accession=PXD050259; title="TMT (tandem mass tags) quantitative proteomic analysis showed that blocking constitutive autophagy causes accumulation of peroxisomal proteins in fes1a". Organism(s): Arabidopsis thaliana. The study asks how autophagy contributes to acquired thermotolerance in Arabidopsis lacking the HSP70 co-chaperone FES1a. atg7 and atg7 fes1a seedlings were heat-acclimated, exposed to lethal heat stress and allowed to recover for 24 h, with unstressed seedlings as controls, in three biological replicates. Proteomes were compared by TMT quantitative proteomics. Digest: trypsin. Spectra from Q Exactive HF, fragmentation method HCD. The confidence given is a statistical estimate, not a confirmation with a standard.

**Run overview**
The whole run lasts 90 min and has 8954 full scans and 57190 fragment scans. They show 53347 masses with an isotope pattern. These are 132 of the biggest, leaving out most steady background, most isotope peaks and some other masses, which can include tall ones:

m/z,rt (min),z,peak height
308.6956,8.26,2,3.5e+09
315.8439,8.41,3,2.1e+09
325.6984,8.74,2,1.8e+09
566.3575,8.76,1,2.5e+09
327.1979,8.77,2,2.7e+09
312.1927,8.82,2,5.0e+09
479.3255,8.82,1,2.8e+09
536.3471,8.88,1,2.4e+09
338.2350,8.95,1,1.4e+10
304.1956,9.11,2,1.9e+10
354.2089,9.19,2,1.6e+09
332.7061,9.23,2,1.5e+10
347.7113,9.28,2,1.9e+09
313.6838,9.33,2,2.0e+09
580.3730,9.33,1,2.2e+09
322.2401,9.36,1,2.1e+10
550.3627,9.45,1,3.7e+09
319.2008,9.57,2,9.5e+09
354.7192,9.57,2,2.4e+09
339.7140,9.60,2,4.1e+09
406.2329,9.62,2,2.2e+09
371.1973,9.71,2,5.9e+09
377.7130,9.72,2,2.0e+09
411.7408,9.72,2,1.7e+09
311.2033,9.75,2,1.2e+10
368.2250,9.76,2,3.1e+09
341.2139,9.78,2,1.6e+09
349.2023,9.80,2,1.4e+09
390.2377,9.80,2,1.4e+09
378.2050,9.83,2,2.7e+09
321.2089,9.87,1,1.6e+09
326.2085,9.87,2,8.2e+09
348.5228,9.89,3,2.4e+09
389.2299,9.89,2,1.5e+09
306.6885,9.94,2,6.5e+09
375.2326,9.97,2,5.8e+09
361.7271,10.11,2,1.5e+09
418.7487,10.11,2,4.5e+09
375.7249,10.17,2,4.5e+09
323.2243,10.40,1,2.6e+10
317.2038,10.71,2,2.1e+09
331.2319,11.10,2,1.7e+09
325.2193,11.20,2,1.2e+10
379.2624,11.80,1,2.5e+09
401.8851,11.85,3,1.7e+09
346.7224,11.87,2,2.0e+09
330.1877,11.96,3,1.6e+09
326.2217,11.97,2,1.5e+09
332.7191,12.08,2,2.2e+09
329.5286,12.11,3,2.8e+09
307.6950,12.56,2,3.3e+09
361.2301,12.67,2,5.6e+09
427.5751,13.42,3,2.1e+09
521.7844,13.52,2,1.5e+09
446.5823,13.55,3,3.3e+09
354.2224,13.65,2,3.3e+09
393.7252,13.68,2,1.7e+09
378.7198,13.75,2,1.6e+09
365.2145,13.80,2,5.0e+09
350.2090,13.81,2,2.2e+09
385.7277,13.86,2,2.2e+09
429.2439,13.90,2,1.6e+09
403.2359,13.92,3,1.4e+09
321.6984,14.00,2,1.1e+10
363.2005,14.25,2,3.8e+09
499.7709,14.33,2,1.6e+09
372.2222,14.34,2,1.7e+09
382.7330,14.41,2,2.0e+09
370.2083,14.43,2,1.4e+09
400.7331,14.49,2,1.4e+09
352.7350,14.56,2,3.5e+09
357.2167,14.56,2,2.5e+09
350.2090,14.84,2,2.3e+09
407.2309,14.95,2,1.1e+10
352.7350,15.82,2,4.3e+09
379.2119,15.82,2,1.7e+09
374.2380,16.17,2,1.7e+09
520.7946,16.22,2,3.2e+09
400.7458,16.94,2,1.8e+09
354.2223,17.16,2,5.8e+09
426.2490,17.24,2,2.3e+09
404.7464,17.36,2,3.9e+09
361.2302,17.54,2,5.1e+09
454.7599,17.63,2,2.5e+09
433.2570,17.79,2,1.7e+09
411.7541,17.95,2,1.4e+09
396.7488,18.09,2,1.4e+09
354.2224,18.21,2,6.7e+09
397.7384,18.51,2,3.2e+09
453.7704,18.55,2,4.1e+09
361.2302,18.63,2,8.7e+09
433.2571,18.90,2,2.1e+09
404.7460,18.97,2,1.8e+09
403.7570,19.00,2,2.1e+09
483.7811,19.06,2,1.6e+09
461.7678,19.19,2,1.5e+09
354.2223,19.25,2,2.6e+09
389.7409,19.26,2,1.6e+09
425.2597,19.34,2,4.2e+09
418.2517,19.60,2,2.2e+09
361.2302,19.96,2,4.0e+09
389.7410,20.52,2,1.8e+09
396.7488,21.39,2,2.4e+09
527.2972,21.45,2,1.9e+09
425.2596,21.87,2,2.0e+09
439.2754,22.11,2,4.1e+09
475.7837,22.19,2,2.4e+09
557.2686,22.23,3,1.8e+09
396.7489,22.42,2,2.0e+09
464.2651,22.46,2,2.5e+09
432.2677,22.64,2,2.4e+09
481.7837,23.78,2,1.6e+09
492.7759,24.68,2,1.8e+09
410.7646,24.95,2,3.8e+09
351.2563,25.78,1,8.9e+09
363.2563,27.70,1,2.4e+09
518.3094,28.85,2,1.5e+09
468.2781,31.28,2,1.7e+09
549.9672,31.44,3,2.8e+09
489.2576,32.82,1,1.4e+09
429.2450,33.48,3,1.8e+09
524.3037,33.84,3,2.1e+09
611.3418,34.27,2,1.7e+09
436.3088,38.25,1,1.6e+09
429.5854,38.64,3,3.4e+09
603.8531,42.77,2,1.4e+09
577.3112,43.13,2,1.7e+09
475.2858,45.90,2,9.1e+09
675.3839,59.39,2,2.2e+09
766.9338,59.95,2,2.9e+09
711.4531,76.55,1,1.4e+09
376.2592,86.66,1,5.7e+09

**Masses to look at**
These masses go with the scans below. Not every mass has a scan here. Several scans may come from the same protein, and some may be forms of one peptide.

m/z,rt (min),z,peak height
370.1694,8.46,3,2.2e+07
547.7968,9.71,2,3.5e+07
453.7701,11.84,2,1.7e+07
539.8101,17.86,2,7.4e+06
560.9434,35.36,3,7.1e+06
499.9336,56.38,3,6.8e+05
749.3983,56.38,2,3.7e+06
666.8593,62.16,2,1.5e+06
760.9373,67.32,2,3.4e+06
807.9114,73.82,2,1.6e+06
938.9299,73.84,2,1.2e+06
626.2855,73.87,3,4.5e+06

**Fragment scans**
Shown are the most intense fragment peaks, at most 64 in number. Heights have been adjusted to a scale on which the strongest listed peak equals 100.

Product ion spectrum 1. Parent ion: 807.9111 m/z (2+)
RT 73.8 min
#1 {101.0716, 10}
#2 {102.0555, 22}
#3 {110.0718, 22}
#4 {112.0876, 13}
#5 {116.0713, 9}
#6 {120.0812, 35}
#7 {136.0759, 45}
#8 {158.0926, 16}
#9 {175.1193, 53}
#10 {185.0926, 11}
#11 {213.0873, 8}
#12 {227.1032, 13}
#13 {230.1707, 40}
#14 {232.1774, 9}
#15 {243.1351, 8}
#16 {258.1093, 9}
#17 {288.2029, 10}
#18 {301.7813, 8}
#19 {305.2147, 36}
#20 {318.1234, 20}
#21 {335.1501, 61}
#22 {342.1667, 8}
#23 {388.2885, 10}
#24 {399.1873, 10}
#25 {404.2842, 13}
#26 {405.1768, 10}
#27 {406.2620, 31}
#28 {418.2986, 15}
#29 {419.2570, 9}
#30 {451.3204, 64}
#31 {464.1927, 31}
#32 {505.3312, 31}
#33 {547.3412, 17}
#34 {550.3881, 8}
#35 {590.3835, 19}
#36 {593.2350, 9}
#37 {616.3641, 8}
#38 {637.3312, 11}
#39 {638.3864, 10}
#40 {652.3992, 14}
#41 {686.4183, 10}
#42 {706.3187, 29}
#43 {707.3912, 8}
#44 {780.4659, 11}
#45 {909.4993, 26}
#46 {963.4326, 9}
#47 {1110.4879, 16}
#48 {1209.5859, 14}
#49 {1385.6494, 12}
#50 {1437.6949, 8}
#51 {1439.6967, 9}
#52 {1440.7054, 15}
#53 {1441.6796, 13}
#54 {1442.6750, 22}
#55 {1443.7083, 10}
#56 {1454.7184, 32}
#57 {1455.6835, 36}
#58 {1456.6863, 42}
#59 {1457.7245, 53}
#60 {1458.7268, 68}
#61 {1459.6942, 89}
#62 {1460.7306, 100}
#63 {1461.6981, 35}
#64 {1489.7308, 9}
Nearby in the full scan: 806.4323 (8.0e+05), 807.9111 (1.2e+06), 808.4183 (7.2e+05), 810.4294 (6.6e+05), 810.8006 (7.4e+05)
Fragment ions: y1 175.1193; y2 335.1501; y3 464.1927; y4 593.2350; y5 706.3187; y8 1110.4879; b1 406.2620; b2 505.3312; b3 652.3992; b4 780.4659; b5 909.4993; b9 1440.7054; y1-NH3 158.0926; y2-NH3 318.1234; internal FQE 405.1768; imm(Q) 101.0716; imm(E) 102.0555; imm(R-NH3) 112.0876; imm(F) 120.0812; cleaved tag 305.2147
Ranked matches:
1) [+304.2071]-TVFQELEEC[+57.0215]R - 0.99

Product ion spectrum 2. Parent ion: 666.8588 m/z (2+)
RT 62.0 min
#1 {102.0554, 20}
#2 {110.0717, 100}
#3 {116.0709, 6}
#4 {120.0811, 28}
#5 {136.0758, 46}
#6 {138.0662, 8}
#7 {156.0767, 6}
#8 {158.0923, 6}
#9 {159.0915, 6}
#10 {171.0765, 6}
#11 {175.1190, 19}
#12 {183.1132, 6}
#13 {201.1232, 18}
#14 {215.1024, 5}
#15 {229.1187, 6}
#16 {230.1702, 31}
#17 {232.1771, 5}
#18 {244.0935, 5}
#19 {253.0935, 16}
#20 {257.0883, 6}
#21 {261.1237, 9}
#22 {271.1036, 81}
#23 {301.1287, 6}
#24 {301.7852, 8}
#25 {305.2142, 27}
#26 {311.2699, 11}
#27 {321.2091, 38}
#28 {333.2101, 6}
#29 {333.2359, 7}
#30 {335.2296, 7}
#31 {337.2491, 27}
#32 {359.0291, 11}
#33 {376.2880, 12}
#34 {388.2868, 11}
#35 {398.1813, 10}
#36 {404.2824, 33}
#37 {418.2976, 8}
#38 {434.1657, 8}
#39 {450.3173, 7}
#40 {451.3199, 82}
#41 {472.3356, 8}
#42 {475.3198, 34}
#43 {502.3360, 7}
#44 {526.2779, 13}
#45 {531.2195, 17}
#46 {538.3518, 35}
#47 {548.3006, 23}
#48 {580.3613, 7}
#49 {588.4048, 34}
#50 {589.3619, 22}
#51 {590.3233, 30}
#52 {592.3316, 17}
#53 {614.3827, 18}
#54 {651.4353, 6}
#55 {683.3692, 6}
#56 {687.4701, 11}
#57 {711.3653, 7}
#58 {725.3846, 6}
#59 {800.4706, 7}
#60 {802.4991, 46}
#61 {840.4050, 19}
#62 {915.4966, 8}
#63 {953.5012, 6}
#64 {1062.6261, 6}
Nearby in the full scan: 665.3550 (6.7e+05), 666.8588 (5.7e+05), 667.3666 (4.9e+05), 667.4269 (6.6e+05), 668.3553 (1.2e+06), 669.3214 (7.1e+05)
Fragment ions: y2 271.1036; y3 434.1657; y4 531.2195; b1 404.2824; b2 475.3198; b3 588.4048; b4 687.4701; b5 802.4991; y2-H2O 253.0935; a1 376.2880; internal VD 215.1024; internal PY 261.1237; internal YH 301.1287; internal PYH 398.1813; imm(H) 110.0717; imm(Y) 136.0758; cleaved tag 305.2142
Ranked matches:
1) [+304.2071]-VALVDPYHD - 0.99

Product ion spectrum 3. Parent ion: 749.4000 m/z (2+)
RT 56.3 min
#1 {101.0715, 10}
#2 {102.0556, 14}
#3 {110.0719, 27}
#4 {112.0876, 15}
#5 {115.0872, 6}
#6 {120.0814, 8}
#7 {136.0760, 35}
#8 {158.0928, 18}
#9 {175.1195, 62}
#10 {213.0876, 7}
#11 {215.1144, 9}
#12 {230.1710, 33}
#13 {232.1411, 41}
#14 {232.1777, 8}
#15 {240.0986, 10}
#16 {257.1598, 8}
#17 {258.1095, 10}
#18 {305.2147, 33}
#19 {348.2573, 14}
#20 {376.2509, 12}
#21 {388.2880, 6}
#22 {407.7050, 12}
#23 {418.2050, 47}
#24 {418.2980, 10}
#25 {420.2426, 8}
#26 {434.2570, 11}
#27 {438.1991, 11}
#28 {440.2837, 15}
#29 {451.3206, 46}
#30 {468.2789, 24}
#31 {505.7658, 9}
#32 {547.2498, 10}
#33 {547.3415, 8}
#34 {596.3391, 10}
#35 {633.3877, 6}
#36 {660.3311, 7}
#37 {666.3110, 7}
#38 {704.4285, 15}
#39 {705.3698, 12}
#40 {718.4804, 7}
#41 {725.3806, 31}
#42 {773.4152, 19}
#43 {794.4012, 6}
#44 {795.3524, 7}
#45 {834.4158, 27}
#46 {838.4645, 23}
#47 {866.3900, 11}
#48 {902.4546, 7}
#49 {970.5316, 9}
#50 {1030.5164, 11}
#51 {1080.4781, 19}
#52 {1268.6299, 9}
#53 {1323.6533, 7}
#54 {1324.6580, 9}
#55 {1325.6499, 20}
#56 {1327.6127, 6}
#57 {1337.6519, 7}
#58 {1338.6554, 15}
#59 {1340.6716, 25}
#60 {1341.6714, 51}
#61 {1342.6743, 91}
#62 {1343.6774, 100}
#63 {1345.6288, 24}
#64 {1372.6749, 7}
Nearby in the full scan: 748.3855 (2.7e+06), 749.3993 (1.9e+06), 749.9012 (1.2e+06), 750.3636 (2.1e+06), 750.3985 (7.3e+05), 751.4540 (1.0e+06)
Fragment ions: y1 175.1195; y2 232.1411; y4 418.2050; y5 547.2498; y6 660.3311; y7 773.4152; y8 902.4546; y9 1030.5164; b1 468.2789; b2 596.3391; b3 725.3806; b4 838.4645; y1-NH3 158.0928; y2-NH3 215.1144; a1 440.2837; imm(Q) 101.0715; imm(E) 102.0556; imm(R-NH3) 112.0876; imm(Y) 136.0760; cleaved tag 305.2147
Ranked matches:
1) [+304.2071]-YQEIIEGEGR - 0.99

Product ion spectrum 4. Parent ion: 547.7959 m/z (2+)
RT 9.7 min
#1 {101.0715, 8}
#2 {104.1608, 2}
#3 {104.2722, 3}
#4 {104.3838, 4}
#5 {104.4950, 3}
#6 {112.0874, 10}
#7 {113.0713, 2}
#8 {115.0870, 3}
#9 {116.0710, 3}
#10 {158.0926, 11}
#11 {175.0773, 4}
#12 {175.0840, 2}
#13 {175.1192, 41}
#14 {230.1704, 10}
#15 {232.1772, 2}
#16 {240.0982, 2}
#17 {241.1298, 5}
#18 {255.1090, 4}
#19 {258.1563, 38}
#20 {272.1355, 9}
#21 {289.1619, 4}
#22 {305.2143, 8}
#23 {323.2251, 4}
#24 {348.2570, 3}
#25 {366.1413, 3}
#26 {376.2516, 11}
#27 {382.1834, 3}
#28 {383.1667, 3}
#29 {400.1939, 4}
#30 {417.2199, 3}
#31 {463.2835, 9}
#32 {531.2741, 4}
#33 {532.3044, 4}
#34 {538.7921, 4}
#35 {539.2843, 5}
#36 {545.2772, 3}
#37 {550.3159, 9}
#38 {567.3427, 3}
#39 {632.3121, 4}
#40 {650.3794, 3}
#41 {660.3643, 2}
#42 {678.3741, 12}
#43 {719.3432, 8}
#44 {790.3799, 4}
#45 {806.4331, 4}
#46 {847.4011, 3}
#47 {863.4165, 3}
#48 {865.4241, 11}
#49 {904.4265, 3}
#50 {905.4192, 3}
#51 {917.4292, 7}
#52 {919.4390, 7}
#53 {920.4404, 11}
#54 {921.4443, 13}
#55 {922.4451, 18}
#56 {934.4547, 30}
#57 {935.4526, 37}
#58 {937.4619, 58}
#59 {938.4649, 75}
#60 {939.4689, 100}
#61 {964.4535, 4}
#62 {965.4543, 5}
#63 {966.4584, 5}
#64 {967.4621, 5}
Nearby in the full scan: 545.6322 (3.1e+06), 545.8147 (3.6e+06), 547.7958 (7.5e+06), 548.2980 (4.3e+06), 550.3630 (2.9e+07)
Fragment ions: y1 175.1192; y2 289.1619; y3 417.2199; y4 545.2772; y5 632.3121; y6 719.3432; b1 376.2516; b2 463.2835; b3 550.3159; b4 678.3741; b5 806.4331; y1-NH3 158.0926; y2-NH3 272.1355; y3-NH3 400.1939; b3-H2O 532.3044; b4-H2O 660.3643; a1 348.2570; a4 650.3794; prec-H2O^2+ 538.7921; prec-NH3^2+ 539.2843; imm(Q) 101.0715; imm(R-NH3) 112.0874; cleaved tag 305.2143
Ranked matches:
1) [+304.2071]-ASSQQNR - 0.99

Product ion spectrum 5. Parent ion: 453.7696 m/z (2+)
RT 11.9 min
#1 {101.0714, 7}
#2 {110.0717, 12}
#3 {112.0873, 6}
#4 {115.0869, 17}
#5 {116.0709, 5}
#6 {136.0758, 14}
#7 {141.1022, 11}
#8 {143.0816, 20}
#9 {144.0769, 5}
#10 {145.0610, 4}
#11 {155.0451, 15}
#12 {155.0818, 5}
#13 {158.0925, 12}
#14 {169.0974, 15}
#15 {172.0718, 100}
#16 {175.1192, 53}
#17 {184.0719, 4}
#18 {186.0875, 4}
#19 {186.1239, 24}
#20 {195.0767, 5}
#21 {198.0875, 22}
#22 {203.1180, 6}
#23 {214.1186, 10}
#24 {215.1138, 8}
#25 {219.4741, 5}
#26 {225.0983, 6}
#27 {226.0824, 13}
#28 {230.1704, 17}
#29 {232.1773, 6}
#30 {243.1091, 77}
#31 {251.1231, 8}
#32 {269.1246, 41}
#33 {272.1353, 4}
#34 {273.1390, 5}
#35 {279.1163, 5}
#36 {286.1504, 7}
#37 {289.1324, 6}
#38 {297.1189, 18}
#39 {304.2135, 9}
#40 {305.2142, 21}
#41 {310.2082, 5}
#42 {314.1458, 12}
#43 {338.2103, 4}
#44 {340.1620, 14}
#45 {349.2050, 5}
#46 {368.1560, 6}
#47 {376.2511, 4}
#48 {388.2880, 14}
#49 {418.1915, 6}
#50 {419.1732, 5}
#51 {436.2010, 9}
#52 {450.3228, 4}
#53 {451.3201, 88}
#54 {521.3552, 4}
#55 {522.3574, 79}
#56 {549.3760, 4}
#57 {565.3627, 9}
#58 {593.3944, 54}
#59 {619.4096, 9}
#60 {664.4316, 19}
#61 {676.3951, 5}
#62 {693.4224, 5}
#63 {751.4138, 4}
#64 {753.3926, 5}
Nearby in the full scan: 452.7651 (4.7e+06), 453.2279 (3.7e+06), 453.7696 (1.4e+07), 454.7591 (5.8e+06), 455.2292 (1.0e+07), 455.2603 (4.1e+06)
Fragment ions: y1 451.3201; y2 522.3574; y3 593.3944; y4 664.4316; b2 172.0718; b3 243.1091; b4 314.1458; b2-NH3 155.0451; b3-H2O 225.0983; b3-NH3 226.0824; b4-NH3 297.1189; b5-NH3 368.1560; a2 144.0769; a3 215.1138; a4 286.1504; internal AA-CO 115.0869; internal AA 143.0816; internal NA-CO 158.0925; internal NA 186.0875; internal AAA 214.1186; cleaved tag 305.2142
Ranked matches:
1) GNAAAAK[+304.2071] - 0.95

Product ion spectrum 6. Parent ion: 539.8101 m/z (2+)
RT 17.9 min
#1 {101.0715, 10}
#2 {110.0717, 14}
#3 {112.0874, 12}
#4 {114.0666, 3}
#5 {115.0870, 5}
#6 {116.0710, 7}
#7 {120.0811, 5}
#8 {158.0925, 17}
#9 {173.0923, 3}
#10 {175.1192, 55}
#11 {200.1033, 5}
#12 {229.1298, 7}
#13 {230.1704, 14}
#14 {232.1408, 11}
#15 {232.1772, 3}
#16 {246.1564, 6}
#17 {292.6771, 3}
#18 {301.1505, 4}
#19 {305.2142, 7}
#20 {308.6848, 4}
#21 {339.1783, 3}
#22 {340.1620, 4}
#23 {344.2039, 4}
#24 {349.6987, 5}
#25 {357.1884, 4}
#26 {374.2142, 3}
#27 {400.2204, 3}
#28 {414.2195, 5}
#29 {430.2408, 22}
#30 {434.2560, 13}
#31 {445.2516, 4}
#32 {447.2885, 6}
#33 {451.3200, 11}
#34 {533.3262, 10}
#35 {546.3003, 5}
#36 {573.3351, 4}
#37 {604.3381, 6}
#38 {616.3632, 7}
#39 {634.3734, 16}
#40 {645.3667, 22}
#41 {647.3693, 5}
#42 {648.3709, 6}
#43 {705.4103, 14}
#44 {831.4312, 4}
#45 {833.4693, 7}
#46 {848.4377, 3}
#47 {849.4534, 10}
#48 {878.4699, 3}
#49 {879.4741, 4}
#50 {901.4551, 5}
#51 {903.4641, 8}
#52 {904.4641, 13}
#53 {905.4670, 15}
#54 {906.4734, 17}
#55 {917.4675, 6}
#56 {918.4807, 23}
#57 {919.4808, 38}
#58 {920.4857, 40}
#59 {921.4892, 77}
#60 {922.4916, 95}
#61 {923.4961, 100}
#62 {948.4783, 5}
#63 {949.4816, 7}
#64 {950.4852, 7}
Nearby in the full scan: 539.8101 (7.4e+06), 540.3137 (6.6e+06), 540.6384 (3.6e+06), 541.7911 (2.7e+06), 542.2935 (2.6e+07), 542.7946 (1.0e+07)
Fragment ions: y1 175.1192; y2 246.1564; y3 374.2142; y4 445.2516; y5 546.3003; y6 645.3667; b1 434.2560; b2 533.3262; b3 634.3734; b4 705.4103; b5 833.4693; y1-NH3 158.0925; y2-NH3 229.1298; y3-NH3 357.1884; b3-H2O 616.3632; internal TAQ 301.1505; internal VTAQ 400.2204; imm(Q) 101.0715; imm(R-NH3) 112.0874; cleaved tag 305.2142
Ranked matches:
1) [+304.2071]-EVTAQAR - 0.99

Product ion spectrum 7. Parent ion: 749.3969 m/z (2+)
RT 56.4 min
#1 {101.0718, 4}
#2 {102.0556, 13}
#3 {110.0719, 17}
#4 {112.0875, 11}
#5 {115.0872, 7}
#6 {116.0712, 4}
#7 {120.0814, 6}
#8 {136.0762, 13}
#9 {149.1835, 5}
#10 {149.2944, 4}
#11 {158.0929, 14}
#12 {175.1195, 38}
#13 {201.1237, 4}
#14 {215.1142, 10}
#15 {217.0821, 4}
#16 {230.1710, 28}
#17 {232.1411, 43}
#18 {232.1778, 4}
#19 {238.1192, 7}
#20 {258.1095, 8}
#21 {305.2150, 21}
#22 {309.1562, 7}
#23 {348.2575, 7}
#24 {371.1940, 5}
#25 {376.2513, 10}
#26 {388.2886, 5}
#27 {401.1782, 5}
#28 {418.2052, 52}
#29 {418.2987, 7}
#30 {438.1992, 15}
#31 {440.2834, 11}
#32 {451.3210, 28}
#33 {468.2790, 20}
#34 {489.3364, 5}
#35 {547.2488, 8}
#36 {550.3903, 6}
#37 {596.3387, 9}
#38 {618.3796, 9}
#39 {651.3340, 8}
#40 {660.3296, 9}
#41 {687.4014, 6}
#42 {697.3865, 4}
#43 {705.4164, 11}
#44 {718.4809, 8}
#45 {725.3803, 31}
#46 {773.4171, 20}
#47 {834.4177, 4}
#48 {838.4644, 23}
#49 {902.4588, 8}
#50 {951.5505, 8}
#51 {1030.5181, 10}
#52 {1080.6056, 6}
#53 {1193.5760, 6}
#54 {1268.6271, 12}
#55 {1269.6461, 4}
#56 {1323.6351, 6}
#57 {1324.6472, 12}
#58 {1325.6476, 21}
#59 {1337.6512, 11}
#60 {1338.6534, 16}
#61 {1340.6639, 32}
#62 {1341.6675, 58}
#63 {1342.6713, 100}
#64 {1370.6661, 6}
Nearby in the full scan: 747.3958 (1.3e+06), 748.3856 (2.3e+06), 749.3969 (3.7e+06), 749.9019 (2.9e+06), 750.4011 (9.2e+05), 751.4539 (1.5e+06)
The same precursor as scan 3 and at about the same time. Shared peaks include scan 3's y1, y2, y4, y5, y6, y7, y8 and y9.
Fragment ions: y1 175.1195; y2 232.1411; y4 418.2052; y5 547.2488; y6 660.3296; y7 773.4171; y8 902.4588; y9 1030.5181; b1 468.2790; b2 596.3387; b3 725.3803; b4 838.4644; b5 951.5505; y1-NH3 158.0929; y2-NH3 215.1142; y4-NH3 401.1782; a1 440.2834; a3 697.3865; internal QEI 371.1940; imm(Q) 101.0718; imm(E) 102.0556; imm(R-NH3) 112.0875; imm(Y) 136.0762; cleaved tag 305.2150
Ranked matches:
1) [+304.2071]-YQEIIEGEGR - 0.99

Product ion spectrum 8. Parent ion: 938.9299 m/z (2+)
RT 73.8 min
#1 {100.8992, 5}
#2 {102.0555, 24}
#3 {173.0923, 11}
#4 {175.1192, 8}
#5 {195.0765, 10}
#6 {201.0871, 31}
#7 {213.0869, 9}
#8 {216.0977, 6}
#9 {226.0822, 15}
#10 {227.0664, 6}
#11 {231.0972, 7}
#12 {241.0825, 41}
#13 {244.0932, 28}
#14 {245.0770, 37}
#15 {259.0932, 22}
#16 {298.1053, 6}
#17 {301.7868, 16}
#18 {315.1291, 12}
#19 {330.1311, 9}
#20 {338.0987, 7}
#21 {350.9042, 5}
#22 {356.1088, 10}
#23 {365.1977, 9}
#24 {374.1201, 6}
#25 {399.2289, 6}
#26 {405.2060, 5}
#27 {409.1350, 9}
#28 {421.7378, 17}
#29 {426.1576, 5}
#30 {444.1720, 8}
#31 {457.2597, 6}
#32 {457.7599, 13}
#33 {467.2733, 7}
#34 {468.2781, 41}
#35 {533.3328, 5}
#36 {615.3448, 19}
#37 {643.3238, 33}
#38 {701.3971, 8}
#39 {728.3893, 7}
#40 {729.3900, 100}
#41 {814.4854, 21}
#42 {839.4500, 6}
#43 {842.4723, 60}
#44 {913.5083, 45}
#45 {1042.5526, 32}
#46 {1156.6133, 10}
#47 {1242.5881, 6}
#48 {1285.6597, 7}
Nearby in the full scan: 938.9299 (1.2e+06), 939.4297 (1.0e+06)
Fragment ions: b1 468.2781; b2 615.3448; b3 729.3900; b4 842.4723; b5 913.5083; b6 1042.5526; y2-H2O 245.0770; y3-H2O 374.1201; a3 701.3971; internal AE-CO 173.0923; internal AE 201.0871; internal EN-CO 216.0977; internal EN-H2O 226.0822; internal EE-CO 231.0972; internal EE-H2O 241.0825; internal EN 244.0932; internal EE 259.0932; internal AEN 315.1291; internal EAE 330.1311; internal AENE 444.1720; imm(E) 102.0555
Ranked matches:
1) [+304.2071]-YFNIAENEAEEED - 0.90

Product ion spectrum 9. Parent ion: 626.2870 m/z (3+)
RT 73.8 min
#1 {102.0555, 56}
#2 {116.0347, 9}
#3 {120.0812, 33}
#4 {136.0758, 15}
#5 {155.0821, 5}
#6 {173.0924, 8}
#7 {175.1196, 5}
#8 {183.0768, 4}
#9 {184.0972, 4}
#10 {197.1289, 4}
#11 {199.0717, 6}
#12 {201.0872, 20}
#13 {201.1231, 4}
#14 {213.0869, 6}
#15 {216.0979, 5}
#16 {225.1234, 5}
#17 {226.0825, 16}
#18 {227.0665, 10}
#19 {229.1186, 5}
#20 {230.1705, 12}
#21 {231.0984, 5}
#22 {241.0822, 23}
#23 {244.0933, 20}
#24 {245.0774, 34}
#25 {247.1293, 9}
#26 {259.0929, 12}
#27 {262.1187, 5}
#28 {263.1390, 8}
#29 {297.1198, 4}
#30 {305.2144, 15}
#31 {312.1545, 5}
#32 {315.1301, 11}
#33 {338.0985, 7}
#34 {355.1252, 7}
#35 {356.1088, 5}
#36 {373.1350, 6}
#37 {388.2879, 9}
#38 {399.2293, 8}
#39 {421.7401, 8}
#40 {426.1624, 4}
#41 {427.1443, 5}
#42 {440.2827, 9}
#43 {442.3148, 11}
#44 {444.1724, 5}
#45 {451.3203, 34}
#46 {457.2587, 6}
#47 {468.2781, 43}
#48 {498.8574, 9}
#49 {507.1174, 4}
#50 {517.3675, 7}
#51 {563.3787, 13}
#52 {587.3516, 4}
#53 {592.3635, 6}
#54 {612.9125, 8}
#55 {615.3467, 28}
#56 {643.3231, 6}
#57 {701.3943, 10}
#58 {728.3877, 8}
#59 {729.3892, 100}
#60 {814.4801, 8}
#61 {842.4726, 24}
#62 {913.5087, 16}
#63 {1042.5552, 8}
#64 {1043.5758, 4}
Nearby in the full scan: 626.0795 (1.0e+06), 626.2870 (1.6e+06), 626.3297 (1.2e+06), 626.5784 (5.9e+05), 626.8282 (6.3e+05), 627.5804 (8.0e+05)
Same neutral mass as scan 8, at another charge and at about the same time. The peaks in common include that scan's b1, b2, b3, b4, b5 and b6.
Fragment ions: b1 468.2781; b2 615.3467; b3 729.3892; b4 842.4726; b5 913.5087; b6 1042.5552; y1-H2O 116.0347; y2-H2O 245.0774; a1 440.2827; a2 587.3516; a3 701.3943; a4 814.4801; internal AE-CO 173.0924; internal AE-H2O 183.0768; internal AE 201.0872; internal EN-CO 216.0979; internal EN-H2O 226.0825; internal EE-CO 231.0984; internal EE-H2O 241.0822; internal EN 244.0933; internal EE 259.0929; internal FN 262.1187; internal AEN-H2O 297.1198; internal AEN 315.1301; internal ENE-H2O 355.1252; internal ENE 373.1350; internal AENE 444.1724; imm(E) 102.0555; imm(F) 120.0812; imm(Y) 136.0758; cleaved tag 305.2144
Ranked matches:
1) [+304.2071]-YFNIAENEAEEED - 0.99

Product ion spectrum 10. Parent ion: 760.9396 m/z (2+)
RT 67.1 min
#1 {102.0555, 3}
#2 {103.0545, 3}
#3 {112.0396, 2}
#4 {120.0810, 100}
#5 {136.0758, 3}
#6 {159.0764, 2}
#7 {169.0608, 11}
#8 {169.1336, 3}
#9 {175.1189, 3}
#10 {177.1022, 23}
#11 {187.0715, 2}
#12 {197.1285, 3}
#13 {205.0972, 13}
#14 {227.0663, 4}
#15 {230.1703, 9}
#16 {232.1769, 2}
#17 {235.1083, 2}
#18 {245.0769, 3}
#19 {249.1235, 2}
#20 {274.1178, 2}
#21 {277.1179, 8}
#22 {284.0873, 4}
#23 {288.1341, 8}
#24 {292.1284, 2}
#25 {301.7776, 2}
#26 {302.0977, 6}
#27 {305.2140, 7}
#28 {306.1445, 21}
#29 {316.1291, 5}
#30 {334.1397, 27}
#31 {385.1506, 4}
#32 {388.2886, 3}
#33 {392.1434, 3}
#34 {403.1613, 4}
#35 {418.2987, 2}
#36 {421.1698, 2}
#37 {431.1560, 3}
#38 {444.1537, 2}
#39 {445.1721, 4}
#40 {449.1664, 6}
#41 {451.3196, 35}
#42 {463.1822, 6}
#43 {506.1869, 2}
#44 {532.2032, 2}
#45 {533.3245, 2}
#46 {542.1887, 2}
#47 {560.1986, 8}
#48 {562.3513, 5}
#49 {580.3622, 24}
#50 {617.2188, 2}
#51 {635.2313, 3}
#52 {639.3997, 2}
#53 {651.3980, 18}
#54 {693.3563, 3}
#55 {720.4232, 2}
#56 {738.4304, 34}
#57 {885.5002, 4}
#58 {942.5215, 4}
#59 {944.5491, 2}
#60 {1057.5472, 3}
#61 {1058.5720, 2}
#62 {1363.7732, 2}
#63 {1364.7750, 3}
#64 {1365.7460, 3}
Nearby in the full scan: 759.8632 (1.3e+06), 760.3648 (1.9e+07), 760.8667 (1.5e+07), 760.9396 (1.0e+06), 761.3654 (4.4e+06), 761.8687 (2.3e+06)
Fragment ions: -
Ranked matches: no peptide assigned

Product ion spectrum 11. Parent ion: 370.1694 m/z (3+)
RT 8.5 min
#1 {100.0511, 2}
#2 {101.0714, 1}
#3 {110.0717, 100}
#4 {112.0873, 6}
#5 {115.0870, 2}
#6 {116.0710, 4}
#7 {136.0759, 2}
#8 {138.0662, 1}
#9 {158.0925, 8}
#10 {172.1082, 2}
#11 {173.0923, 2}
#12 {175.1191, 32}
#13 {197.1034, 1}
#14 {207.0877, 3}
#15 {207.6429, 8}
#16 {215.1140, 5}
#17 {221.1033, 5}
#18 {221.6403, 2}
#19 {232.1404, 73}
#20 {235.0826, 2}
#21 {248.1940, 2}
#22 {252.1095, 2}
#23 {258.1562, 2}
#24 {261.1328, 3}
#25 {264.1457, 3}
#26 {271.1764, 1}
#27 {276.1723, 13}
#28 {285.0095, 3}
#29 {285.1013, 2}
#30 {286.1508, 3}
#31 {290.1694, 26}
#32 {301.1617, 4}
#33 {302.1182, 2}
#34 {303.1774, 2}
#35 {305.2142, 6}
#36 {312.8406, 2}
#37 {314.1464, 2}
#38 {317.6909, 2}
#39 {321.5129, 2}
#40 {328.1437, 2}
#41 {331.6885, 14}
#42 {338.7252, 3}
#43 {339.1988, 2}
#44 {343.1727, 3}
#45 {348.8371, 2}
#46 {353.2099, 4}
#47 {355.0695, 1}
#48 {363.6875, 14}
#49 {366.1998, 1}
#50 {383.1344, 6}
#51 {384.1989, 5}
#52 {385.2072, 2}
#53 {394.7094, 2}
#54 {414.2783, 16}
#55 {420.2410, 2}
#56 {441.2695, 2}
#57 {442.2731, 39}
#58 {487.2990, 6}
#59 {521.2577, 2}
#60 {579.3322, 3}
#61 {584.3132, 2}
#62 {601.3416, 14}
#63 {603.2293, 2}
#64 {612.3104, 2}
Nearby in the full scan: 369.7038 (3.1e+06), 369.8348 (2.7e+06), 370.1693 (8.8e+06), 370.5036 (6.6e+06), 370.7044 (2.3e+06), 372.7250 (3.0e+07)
Fragment ions: -
Ranked matches: no peptide assigned

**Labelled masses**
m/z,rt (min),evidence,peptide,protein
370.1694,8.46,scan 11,unlabelled,-
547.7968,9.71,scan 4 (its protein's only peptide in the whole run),[+304.2071]-ASSQQNR,TIC22L (rests on one peptide)
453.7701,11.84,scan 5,GNAAAAK[+304.2071],RPL22C
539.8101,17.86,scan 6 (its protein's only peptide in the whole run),[+304.2071]-EVTAQAR,NTF2 (rests on one peptide)
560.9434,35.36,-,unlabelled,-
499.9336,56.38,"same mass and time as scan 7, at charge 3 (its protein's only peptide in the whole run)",[+304.2071]-YQEIIEGEGR,FKBP16-1 (rests on one peptide)
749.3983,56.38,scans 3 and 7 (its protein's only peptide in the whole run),[+304.2071]-YQEIIEGEGR,FKBP16-1 (rests on one peptide)
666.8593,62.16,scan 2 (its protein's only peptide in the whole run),[+304.2071]-VALVDPYHD,AAE15 (rests on one peptide)
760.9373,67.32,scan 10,unlabelled,-
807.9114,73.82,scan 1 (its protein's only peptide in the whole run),[+304.2071]-TVFQELEEC[+57.0215]R,P-loop containing nucleoside triphosphate hydrolases superfamily protein (Q8L5Y4) (rests on one peptide)
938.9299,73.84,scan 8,[+304.2071]-YFNIAENEAEEED,RPL22C
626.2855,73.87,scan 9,[+304.2071]-YFNIAENEAEEED,RPL22C

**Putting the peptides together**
- Scans 5, 8 and 9: 2 peptides of Large ribosomal subunit protein eL22y (RPL22C, Q9FE58). These scans cover residues 4-10 and 112-124 of its 124 residues.